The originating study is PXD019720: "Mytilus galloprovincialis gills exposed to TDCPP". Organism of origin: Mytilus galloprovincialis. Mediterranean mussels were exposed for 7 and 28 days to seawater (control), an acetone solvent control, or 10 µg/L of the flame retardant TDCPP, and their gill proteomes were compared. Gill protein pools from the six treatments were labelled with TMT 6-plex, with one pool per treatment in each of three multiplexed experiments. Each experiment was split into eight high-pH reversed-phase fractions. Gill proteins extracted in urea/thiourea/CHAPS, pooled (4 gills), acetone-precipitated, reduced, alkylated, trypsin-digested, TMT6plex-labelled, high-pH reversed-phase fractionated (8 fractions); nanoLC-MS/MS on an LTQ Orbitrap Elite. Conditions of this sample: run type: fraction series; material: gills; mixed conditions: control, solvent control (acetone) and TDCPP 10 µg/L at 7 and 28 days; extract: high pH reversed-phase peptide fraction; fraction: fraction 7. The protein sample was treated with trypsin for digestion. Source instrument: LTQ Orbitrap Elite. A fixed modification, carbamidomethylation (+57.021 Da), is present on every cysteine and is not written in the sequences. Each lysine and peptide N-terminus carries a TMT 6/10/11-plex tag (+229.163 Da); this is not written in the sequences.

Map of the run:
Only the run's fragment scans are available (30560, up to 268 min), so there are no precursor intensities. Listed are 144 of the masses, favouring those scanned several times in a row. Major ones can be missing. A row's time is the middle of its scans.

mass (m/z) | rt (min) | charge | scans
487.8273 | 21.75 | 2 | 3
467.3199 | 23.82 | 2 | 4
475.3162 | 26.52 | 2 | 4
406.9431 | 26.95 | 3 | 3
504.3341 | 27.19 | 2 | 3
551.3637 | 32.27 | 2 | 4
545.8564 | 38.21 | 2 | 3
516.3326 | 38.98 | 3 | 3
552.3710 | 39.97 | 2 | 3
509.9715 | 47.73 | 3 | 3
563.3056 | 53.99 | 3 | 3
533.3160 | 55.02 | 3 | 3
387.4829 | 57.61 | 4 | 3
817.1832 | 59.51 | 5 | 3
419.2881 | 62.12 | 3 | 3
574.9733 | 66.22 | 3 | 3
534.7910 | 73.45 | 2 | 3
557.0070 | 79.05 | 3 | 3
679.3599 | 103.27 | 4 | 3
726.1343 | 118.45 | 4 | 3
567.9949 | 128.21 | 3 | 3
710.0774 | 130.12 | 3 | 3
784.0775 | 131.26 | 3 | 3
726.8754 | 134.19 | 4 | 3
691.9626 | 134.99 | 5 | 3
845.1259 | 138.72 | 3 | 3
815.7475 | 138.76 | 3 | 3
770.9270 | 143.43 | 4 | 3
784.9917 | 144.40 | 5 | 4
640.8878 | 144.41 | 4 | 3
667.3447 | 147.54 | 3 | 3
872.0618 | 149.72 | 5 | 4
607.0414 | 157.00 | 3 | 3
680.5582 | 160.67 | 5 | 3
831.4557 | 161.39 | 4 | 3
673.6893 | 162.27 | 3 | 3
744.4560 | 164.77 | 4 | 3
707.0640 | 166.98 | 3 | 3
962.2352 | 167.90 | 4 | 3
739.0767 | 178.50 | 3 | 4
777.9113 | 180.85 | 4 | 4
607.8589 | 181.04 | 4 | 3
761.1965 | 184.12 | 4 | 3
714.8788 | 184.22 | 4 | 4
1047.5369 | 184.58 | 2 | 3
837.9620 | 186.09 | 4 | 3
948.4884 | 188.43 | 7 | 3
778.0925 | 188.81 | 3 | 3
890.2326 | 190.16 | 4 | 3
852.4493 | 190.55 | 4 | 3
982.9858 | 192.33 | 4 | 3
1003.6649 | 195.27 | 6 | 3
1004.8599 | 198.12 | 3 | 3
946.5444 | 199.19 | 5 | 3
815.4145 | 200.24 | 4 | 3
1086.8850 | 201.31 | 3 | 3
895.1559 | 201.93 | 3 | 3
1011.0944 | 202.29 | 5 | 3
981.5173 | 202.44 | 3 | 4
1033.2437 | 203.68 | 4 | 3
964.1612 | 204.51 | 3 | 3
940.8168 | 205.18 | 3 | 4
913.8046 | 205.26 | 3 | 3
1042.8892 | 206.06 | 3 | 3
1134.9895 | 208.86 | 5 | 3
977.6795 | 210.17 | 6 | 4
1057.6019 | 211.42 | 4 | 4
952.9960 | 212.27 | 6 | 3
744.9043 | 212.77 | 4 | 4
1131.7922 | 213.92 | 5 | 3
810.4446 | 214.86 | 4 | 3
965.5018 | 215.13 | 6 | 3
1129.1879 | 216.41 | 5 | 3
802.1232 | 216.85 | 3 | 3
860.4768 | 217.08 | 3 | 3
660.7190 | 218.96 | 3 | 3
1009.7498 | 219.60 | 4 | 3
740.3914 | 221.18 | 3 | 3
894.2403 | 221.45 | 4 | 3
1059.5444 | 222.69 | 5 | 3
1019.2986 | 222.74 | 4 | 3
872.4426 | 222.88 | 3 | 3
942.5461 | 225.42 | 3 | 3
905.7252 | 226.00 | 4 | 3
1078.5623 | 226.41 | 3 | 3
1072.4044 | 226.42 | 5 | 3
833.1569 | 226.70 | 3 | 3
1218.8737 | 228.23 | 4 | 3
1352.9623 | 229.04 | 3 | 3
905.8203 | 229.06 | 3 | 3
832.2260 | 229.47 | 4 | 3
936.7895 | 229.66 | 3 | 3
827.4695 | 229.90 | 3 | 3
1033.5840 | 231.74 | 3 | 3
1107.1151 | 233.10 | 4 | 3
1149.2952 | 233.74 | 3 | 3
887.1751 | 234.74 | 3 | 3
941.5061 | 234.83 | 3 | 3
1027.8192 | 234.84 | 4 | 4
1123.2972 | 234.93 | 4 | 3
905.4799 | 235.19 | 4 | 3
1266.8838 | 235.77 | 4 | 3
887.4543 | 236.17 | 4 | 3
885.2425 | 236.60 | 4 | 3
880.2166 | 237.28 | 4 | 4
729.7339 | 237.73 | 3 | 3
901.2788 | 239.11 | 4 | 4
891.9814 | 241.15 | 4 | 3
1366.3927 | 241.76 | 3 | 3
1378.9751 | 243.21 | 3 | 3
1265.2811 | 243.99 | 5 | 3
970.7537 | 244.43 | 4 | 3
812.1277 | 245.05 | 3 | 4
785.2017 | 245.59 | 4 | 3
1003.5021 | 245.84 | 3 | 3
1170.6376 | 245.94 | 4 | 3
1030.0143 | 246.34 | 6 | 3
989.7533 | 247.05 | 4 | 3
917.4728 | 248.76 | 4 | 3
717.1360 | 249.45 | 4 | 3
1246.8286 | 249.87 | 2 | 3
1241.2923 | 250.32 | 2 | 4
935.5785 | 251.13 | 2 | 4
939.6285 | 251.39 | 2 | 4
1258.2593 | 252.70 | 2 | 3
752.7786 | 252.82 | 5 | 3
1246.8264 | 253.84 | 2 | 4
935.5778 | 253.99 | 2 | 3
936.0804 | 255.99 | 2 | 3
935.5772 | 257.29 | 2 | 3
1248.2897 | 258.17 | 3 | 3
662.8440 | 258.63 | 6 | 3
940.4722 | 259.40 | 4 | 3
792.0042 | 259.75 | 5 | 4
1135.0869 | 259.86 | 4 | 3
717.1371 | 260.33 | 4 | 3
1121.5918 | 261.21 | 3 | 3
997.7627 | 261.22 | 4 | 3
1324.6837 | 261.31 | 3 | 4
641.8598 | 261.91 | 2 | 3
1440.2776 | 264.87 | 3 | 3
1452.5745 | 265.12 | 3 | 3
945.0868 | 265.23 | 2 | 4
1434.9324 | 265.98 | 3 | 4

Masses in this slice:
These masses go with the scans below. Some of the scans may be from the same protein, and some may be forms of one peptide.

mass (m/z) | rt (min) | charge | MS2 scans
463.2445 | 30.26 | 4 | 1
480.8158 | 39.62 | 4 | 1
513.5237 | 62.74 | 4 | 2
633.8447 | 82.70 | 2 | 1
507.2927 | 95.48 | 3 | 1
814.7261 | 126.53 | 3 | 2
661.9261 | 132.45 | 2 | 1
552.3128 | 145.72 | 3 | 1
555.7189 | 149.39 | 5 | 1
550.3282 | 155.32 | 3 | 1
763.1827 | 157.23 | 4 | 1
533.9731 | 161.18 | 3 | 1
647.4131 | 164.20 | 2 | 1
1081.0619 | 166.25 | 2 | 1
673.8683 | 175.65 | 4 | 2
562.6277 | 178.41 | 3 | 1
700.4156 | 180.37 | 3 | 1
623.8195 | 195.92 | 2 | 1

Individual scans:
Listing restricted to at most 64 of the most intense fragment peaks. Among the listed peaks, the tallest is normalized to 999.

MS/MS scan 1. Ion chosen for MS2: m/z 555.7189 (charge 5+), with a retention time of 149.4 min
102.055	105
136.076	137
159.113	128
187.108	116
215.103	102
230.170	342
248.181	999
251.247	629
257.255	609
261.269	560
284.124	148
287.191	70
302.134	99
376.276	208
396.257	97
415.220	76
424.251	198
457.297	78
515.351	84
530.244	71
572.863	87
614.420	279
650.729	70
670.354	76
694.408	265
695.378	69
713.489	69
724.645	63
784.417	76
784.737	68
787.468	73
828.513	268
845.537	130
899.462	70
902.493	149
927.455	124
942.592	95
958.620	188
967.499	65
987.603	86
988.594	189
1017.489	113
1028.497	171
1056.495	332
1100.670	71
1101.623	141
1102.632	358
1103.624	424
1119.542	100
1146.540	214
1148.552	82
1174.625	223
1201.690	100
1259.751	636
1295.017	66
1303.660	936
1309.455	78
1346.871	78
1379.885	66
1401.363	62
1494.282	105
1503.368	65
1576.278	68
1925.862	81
Labelled peaks: none
Likeliest peptide: no confident match

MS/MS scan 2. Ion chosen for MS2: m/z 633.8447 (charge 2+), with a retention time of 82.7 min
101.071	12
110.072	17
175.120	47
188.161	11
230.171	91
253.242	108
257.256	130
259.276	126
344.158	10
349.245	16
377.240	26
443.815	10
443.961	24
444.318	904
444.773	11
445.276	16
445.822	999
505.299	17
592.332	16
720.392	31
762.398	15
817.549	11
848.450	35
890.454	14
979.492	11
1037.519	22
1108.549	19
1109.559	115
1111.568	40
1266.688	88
Labelled peaks:
- 175.120: y(1)
- 762.398: y(6)
- 890.454: y(7)
- 377.240: b(1)
- 505.299: b(2)
- 592.332: b(3)
- 720.392: b(4)
- 848.450: b(5)
- 979.492: b(6)
- 349.245: a(1)
- 1266.688: prec
- 101.071: immonium Q
- 230.171: tag ion
Likeliest peptide: FQSQQMIR 90%
From: Epidermal growth factor receptor kinase substrate 8 (MGAL_10B049922, A0A8B6GL66)

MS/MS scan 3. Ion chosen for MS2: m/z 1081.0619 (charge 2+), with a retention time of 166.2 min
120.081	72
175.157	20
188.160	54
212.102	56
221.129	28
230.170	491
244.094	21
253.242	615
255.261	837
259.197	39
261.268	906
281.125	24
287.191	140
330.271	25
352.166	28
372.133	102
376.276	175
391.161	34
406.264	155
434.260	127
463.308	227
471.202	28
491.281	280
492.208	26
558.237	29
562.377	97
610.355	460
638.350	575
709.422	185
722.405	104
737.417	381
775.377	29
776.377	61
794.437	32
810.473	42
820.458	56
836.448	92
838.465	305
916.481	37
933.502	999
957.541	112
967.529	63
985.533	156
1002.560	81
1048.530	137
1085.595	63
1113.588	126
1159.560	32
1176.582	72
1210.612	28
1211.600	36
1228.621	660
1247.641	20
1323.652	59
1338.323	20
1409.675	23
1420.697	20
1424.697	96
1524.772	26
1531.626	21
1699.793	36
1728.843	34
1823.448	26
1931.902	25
Labelled peaks:
- 376.276: y(1)
- 463.308: y(2)
- 562.377: y(3)
- 722.405: y(4)
- 836.448: y(5)
- 933.502: y(6)
- 1048.530: y(7)
- 1176.582: y(8)
- 1323.652: y(9)
- 1424.697: y(10)
- 287.191: b(1)
- 434.260: b(2)
- 491.281: b(3)
- 638.350: b(4)
- 737.417: b(5)
- 838.465: b(6)
- 985.533: b(7)
- 1113.588: b(8)
- 1228.621: b(9)
- 916.481: y(6)-17
- 1159.560: y(8)-17
- 820.458: b(6)-18
- 967.529: b(7)-18
- 1210.612: b(9)-18
- 1211.600: b(9)-17
- 259.197: a(1)
- 406.264: a(2)
- 610.355: a(4)
- 709.422: a(5)
- 810.473: a(6)
- 957.541: a(7)
- 1085.595: a(8)
- 212.102: internal PN
- 244.094: internal QD
- 352.166: internal FGF
- 372.133: internal PNC
- 391.161: internal FQD
- 471.202: internal PNCV
- 492.208: internal TFQD
- 558.237: internal PNCVS
- 120.081: immonium F
- 230.170: tag ion
Likeliest peptide: GFGFVTFQDPNCVSK 99%
From: RRM domain-containing protein (MGAL_10B057599, A0A8B6C968)

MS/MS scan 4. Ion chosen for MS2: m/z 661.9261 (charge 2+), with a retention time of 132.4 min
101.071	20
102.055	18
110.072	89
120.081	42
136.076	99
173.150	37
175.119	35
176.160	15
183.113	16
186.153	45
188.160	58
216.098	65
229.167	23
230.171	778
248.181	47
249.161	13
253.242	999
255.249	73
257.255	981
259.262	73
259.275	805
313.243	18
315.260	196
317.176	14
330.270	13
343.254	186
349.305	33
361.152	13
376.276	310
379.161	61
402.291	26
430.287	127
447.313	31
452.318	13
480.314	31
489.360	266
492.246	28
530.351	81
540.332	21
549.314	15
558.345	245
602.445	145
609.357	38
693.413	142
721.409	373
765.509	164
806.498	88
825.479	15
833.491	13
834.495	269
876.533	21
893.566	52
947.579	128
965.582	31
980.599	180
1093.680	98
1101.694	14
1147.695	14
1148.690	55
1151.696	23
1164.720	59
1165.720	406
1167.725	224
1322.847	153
Labelled peaks:
- 376.276: y(1)
- 489.360: y(2)
- 602.445: y(3)
- 765.509: y(4)
- 893.566: y(5)
- 980.599: y(6)
- 343.254: b(1)
- 430.287: b(2)
- 558.345: b(3)
- 721.409: b(4)
- 834.495: b(5)
- 947.579: b(6)
- 876.533: y(5)-17
- 540.332: b(3)-18
- 315.260: a(1)
- 402.291: a(2)
- 530.351: a(3)
- 693.413: a(4)
- 806.498: a(5)
- 1322.847: prec
- 361.152: internal SQY-18
- 379.161: internal SQY
- 492.246: internal SQYI
- 101.071: immonium Q
- 136.076: immonium Y
- 230.171: tag ion
Likeliest peptide: LSQYIIK 90%
From: IF rod domain-containing protein (MGAL_10B045472, A0A8B6FYZ0)

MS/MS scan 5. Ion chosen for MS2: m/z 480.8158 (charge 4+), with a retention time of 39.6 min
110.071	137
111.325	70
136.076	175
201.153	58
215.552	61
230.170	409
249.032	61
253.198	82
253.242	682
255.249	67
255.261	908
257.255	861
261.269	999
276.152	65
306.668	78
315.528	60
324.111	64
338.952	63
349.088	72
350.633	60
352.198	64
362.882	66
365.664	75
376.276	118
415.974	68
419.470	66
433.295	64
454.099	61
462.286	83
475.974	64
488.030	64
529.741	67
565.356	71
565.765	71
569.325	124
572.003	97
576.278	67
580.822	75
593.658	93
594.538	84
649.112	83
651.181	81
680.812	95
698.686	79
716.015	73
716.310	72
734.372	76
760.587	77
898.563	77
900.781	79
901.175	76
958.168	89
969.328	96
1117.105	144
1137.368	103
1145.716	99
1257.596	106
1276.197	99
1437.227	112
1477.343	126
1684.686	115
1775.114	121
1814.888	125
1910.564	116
Labelled peaks: none
Likeliest peptide: no confident match

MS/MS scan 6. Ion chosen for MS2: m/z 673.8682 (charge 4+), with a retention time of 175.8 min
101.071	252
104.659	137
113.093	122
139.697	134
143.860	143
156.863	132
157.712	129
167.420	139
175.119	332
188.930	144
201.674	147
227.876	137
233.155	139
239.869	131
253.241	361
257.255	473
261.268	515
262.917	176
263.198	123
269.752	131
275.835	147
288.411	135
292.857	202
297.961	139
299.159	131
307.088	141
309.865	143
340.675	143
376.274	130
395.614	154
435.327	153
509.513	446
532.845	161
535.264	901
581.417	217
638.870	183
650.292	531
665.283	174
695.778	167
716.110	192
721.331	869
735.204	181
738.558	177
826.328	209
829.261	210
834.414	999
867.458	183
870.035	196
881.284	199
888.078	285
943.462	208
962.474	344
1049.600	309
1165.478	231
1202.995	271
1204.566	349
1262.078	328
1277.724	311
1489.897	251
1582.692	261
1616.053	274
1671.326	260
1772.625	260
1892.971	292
Labelled peaks:
- 175.119: y(1)
- 535.264: y(4)
- 650.292: y(5)
- 721.331: y(6)
- 834.414: y(7)
- 962.474: y(8)
- 1204.566: y(10)
- 1049.600: b(5)
- 638.870: b(7)^2
- 101.071: immonium Q
Likeliest peptide: KAEFDINVLNQQLADMTQR 99%
From: IF rod domain-containing protein (MGAL_10B045472, A0A8B6FYZ0)

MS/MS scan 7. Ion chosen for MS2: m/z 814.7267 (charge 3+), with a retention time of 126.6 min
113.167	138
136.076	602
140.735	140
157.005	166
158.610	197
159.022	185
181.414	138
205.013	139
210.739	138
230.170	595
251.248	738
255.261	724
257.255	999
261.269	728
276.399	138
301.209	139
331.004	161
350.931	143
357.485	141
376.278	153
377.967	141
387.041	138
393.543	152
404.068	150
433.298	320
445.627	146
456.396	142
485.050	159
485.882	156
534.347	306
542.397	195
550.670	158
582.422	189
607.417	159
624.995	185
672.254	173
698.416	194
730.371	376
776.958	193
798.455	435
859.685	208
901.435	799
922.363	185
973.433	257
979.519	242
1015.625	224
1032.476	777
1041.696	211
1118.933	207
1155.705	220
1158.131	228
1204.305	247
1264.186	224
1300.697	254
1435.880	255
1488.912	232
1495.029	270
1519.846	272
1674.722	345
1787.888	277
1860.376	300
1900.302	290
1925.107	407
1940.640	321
Labelled peaks:
- 376.278: y(1)
- 433.298: y(2)
- 534.347: y(3)
- 798.455: y(5)
- 301.209: b(1)
- 730.371: b(4)
- 901.435: b(7)
- 1032.476: b(8)
- 136.076: immonium Y
- 230.170: tag ion
Likeliest peptide: AWQN(deam)GGGMTSSSSYTYTGK 90%
From: IF rod domain-containing protein (MGAL_10B045472, A0A8B6FYZ0)

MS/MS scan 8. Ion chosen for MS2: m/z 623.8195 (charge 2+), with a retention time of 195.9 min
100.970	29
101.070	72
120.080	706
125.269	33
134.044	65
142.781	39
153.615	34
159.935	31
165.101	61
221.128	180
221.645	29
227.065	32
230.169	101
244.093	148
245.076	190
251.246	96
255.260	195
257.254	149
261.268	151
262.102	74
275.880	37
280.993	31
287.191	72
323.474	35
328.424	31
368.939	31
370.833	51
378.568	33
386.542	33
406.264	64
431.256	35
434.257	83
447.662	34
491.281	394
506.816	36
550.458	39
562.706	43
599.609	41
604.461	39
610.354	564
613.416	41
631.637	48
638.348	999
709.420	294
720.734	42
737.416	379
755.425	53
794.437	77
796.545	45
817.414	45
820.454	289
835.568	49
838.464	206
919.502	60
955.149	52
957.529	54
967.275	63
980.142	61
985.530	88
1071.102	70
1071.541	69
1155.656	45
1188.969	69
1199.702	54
Against scan 3, this peptide measures about 914.48 Da lighter. The peaks in common include that scan's b(1), b(2), b(3), b(4), b(5), b(6) and b(7). Moved by the same mass: scan 3's y(7) to 134.044 (y(1) here), y(8) to 262.102 (y(2) here).
Labelled peaks:
- 134.044: y(1)
- 262.102: y(2)
- 287.191: b(1)
- 434.257: b(2)
- 491.281: b(3)
- 638.348: b(4)
- 737.416: b(5)
- 838.464: b(6)
- 985.530: b(7)
- 244.093: y(2)-18
- 245.076: y(2)-17
- 820.454: b(6)-18
- 406.264: a(2)
- 610.354: a(4)
- 709.420: a(5)
- 101.070: immonium Q
- 120.080: immonium F
- 230.169: tag ion
Likeliest peptide: GFGFVTFQD 99%
From: RRM domain-containing protein (MGAL_10B057599, A0A8B6C968)

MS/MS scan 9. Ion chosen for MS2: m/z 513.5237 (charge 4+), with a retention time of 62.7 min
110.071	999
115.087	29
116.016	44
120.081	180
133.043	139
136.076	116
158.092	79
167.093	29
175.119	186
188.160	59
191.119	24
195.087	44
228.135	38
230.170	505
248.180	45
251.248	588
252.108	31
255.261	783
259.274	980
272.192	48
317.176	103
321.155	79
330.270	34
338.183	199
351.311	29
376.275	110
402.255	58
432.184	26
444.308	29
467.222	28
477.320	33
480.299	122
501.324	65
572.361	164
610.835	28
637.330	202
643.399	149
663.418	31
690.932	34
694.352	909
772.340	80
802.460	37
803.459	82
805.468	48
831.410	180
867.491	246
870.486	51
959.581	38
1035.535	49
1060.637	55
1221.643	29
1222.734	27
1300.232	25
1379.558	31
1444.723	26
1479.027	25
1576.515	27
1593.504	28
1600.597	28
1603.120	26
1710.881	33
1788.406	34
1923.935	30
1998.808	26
Labelled peaks:
- 175.119: y(1)
- 338.183: y(2)
- 467.222: y(3)
- 637.330: y(5)
- 694.352: y(6)
- 831.410: y(7)
- 480.299: b(5)^2
- 1060.637: b(6)
- 610.835: b(7)^2
- 158.092: y(1)-17
- 321.155: y(2)-17
- 228.135: internal GGL
- 252.108: internal HGG
- 110.071: immonium H
- 133.043: immonium C(cam)
- 136.076: immonium Y
- 230.170: tag ion
Likeliest peptide: KISGDTCHGGLEYR 99%
From: Sortilin-related receptor (MGAL_10B015520, A0A8B6DU92)

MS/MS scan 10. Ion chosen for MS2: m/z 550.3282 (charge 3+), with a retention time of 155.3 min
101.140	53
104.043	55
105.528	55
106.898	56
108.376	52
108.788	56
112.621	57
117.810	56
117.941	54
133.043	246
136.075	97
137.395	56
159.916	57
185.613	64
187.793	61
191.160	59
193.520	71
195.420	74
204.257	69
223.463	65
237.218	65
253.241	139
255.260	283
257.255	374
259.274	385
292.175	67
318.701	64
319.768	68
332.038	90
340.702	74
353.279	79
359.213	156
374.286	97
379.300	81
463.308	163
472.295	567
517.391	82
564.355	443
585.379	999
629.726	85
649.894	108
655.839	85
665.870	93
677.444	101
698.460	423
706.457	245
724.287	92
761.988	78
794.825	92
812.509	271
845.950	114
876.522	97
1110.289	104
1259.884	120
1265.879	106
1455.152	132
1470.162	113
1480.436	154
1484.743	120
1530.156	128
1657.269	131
Labelled peaks:
- 463.308: y(2)
- 564.355: y(3)
- 677.444: y(4)
- 359.213: b(1)
- 472.295: b(2)
- 585.379: b(3)
- 698.460: b(4)
- 812.509: b(5)
- 133.043: immonium C(cam)
Likeliest peptide: ELLLNCLTSK 99%
From: Epidermal growth factor receptor kinase substrate 8 (MGAL_10B049922, A0A8B6GL66)

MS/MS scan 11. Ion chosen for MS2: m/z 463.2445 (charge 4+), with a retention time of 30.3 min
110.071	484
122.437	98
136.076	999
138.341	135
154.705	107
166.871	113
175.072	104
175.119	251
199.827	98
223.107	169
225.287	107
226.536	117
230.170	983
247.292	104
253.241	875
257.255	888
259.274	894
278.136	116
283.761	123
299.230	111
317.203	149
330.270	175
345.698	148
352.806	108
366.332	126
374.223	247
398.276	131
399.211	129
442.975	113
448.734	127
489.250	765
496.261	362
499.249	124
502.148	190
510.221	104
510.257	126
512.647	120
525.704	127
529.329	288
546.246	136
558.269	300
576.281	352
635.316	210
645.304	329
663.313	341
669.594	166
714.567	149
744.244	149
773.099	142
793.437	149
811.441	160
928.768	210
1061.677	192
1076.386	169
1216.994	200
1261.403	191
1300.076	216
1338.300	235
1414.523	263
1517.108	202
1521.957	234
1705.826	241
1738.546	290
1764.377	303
Labelled peaks:
- 175.119: y(1)
- 399.211: y(3)
- 496.261: y(4)
- 317.203: b(1)
- 374.223: b(2)
- 489.250: b(3)
- 576.281: b(4)
- 663.313: b(5)
- 558.269: b(4)-18
- 645.304: b(5)-18
- 635.316: a(5)
- 529.329: internal GNK
- 110.071: immonium H
- 136.076: immonium Y
- 230.170: tag ion
Likeliest peptide: SGN(deam)SSYGNKPHSR 99%
From: IF rod domain-containing protein (MGAL_10B045472, A0A8B6FYZ0)

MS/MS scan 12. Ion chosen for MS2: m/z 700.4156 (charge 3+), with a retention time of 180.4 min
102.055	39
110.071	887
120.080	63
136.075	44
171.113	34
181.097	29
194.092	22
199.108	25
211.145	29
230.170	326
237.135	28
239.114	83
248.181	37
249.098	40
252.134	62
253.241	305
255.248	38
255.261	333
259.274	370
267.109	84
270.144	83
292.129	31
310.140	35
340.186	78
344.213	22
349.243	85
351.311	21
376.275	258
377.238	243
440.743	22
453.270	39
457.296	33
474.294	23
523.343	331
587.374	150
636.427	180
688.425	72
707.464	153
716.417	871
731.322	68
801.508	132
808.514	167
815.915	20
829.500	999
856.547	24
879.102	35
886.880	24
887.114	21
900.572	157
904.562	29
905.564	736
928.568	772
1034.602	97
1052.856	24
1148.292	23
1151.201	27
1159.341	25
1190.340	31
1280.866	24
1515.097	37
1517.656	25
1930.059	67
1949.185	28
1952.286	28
Labelled peaks:
- 376.275: y(1)
- 523.343: y(2)
- 636.427: y(3)
- 707.464: y(4)
- 808.514: y(5)
- 905.564: y(6)
- 1034.602: y(7)
- 377.238: b(1)
- 474.294: b(2)
- 587.374: b(3)
- 716.417: b(4)
- 829.500: b(5)
- 928.568: b(6)
- 349.243: a(1)
- 688.425: a(4)
- 801.508: a(5)
- 900.572: a(6)
- 171.113: internal PT-28
- 181.097: internal PT-18
- 199.108: internal PT
- 211.145: internal PL
- 237.135: internal VH
- 239.114: internal HE-28
- 249.098: internal HE-18
- 252.134: internal PTA-18
- 267.109: internal HE
- 270.144: internal PTA
- 340.186: internal PLE
- 453.270: internal PLEL
- 102.055: immonium E
- 110.071: immonium H
- 120.080: immonium F
- 230.170: tag ion
Likeliest peptide: FPLELVHEPTAIFK 99%
From: Epidermal growth factor receptor kinase substrate 8 (MGAL_10B049922, A0A8B6GL66)

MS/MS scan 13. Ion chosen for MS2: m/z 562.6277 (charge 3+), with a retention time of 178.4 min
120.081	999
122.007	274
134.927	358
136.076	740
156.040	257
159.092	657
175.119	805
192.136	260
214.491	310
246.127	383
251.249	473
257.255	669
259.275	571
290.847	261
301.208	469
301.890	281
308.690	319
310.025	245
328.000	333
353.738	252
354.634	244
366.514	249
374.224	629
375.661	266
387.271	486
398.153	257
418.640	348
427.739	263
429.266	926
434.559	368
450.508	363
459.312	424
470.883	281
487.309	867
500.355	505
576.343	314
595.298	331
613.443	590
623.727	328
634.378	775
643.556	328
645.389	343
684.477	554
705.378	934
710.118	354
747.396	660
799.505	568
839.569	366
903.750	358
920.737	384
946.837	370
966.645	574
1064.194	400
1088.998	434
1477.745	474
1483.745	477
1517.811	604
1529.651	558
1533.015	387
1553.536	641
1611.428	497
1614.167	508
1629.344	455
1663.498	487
Labelled peaks:
- 175.119: y(1)
- 747.396: y(5)
- 301.208: b(1)
- 429.266: b(2)
- 705.378: b(4)
- 120.081: immonium F
- 136.076: immonium Y
- 159.092: immonium W
Likeliest peptide: AQFEYAWCLIR 98%
From: Mitochondrial fission 1 protein (MGAL_10B041287, A0A8B6H8V1)

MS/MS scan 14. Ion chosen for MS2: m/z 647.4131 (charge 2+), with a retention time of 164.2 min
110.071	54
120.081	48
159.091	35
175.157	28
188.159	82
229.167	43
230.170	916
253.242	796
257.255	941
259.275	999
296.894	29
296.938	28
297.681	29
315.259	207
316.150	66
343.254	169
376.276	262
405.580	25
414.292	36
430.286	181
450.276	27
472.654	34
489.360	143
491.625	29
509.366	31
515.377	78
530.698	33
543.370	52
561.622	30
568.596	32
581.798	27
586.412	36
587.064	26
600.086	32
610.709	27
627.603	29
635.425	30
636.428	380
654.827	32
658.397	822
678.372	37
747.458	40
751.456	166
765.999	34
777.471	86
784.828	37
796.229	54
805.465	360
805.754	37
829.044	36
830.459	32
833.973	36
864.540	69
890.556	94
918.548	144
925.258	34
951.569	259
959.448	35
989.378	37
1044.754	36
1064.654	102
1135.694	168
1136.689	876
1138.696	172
Labelled peaks:
- 376.276: y(1)
- 489.360: y(2)
- 636.428: y(3)
- 751.456: y(4)
- 864.540: y(5)
- 951.569: y(6)
- 343.254: b(1)
- 430.286: b(2)
- 543.370: b(3)
- 658.397: b(4)
- 805.465: b(5)
- 918.548: b(6)
- 315.259: a(1)
- 515.377: a(3)
- 777.471: a(5)
- 890.556: a(6)
- 316.150: internal SLD
- 120.081: immonium F
- 230.170: tag ion
Likeliest peptide: ISLDFIK 99%
From: DNA endonuclease RBBP8 (MGAL_10B029839, A0A8B6EYW9)

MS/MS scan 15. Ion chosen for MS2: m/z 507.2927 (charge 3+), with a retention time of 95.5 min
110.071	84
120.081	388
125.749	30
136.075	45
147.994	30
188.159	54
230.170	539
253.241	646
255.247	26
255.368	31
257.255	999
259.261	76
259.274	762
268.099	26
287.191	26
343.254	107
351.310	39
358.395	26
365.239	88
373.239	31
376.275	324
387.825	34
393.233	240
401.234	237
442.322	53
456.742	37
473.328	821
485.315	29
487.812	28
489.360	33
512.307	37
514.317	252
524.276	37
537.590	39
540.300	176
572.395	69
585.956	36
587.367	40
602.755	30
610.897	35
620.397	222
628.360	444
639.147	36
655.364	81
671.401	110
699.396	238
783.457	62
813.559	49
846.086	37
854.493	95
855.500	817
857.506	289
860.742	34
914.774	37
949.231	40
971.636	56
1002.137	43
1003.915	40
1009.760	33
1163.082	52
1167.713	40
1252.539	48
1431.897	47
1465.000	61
Labelled peaks:
- 376.275: y(1)
- 473.328: y(2)
- 587.367: y(3)
- 287.191: b(1)
- 401.234: b(2)
- 514.317: b(3)
- 628.360: b(4)
- 699.396: b(5)
- 373.239: a(2)
- 671.401: a(5)
- 120.081: immonium F
- 230.170: tag ion
Likeliest peptide: GNINAFSNPK 99%
From: IF rod domain-containing protein (MGAL_10B045472, A0A8B6FYZ0)

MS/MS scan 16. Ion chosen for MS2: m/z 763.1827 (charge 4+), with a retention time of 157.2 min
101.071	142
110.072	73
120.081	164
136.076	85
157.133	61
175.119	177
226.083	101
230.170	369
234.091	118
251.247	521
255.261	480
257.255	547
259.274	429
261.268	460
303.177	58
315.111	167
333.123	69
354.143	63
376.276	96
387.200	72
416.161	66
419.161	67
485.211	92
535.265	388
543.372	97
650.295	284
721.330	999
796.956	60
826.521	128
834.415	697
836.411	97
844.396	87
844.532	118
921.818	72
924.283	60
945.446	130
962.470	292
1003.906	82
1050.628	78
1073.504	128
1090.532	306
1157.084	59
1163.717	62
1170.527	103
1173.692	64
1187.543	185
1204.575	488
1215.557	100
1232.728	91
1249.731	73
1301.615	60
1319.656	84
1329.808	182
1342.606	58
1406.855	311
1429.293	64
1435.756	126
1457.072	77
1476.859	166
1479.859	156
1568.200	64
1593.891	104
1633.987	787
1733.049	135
Compared with scan 6, the neutral mass is about 357.26 Da heavier. Recurring here: scan 6's y(1), y(4), y(5), y(6), y(7), y(8) and y(10). Moved by the same mass: that scan's b(5) to 1406.855 (b(6) here).
Labelled peaks:
- 175.119: y(1)
- 303.177: y(2)
- 535.265: y(4)
- 650.295: y(5)
- 721.330: y(6)
- 834.415: y(7)
- 962.470: y(8)
- 1090.532: y(9)
- 1204.575: y(10)
- 1406.855: b(6)
- 1633.987: b(8)
- 1733.049: b(9)
- 387.200: y(3)-17
- 945.446: y(8)-17
- 1073.504: y(9)-17
- 1187.543: y(10)-17
- 1429.293: b(19)-18^2
- 419.161: internal ADMT
- 101.071: immonium Q
- 120.081: immonium F
- 230.170: tag ion
Likeliest peptide: KKAEFDINVLNQQLADMTQR 99%
From: IF rod domain-containing protein (MGAL_10B045472, A0A8B6FYZ0)

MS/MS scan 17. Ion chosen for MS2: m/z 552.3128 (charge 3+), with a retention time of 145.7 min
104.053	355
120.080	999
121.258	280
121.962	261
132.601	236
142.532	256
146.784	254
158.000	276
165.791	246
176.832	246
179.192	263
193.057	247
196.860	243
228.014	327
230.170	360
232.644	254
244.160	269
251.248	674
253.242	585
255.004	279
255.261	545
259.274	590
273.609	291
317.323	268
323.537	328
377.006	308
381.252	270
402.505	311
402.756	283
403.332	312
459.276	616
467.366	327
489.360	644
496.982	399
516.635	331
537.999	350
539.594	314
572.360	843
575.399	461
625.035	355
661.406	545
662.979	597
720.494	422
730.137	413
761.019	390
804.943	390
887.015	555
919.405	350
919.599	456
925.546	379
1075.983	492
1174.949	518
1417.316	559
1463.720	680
Labelled peaks:
- 489.360: y(2)
- 661.406: y(4)
- 459.276: b(2)
- 572.360: b(3)
- 104.053: immonium M
- 120.080: immonium F
- 230.170: tag ion
Likeliest peptide: TQIMGSFGDLK 90%
From: IF rod domain-containing protein (MGAL_10B045472, A0A8B6FYZ0)

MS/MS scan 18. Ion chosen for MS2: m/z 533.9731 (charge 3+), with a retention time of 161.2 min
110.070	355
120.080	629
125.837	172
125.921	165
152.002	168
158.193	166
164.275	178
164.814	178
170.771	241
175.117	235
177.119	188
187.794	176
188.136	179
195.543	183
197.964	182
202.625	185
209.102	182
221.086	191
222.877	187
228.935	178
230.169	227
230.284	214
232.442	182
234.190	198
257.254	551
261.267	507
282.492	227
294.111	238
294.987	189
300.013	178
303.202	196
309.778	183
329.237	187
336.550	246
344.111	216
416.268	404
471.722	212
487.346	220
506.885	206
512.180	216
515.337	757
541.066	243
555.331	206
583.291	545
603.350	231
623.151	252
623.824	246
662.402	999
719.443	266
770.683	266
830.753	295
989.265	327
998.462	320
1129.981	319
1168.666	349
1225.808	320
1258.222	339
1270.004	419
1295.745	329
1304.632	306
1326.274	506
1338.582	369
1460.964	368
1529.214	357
Labelled peaks:
- 175.117: y(1)
- 583.291: y(5)
- 329.237: b(1)
- 416.268: b(2)
- 515.337: b(3)
- 662.402: b(4)
- 487.346: a(3)
- 110.070: immonium H
- 120.080: immonium F
- 230.169: tag ion
Likeliest peptide: VSVFLELAEAHR 95%
From: Tetratricopeptide repeat protein 21B (MGAL_10B001144, A0A8B6C4R0)

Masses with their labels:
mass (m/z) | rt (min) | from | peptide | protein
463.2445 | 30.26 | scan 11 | SGN(deam)SSYGNKPHSR | IF rod domain-containing protein (A0A8B6FYZ0)
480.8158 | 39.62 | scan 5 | no label | -
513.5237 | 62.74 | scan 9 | KISGDTCHGGLEYR | Sortilin-related receptor (A0A8B6DU92)
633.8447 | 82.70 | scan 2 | FQSQQMIR | Epidermal growth factor receptor kinase substrate 8 (A0A8B6GL66)
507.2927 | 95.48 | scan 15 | GNINAFSNPK | IF rod domain-containing protein (A0A8B6FYZ0)
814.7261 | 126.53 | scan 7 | AWQN(deam)GGGMTSSSSYTYTGK | IF rod domain-containing protein (A0A8B6FYZ0)
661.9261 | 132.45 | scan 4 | LSQYIIK | IF rod domain-containing protein (A0A8B6FYZ0)
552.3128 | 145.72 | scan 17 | TQIMGSFGDLK | IF rod domain-containing protein (A0A8B6FYZ0)
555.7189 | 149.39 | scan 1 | no label | -
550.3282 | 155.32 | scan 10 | ELLLNCLTSK | Epidermal growth factor receptor kinase substrate 8 (A0A8B6GL66)
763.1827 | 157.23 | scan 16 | KKAEFDINVLNQQLADMTQR | IF rod domain-containing protein (A0A8B6FYZ0)
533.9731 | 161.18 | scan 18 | VSVFLELAEAHR | Tetratricopeptide repeat protein 21B (A0A8B6C4R0)
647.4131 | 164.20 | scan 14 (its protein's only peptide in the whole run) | ISLDFIK | DNA endonuclease RBBP8 (A0A8B6EYW9) (rests on one peptide)
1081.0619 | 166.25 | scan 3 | GFGFVTFQDPNCVSK | RRM domain-containing protein (A0A8B6C968)
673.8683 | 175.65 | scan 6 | KAEFDINVLNQQLADMTQR | IF rod domain-containing protein (A0A8B6FYZ0)
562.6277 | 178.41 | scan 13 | AQFEYAWCLIR | Mitochondrial fission 1 protein (A0A8B6H8V1)
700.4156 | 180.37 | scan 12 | FPLELVHEPTAIFK | Epidermal growth factor receptor kinase substrate 8 (A0A8B6GL66)
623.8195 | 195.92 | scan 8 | GFGFVTFQD | RRM domain-containing protein (A0A8B6C968)

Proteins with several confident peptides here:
- Scans 2, 10 and 12: 3 peptides of Epidermal growth factor receptor kinase substrate 8 (MGAL_10B049922, A0A8B6GL66). These scans cover residues 117-130, 445-454 and 512-519 of its 759 residues.
- Scans 3 and 8: 2 peptides of RRM domain-containing protein (MGAL_10B057599, A0A8B6C968). These scans cover residues 58-72 of its 93 residues.
- Scans 4, 6, 7, 11, 15, 16 and 17: 7 peptides of IF rod domain-containing protein (MGAL_10B045472, A0A8B6FYZ0). These scans cover residues 15-27, 39-48, 65-83, 113-119, 273-292 and 369-379 of its 519 residues.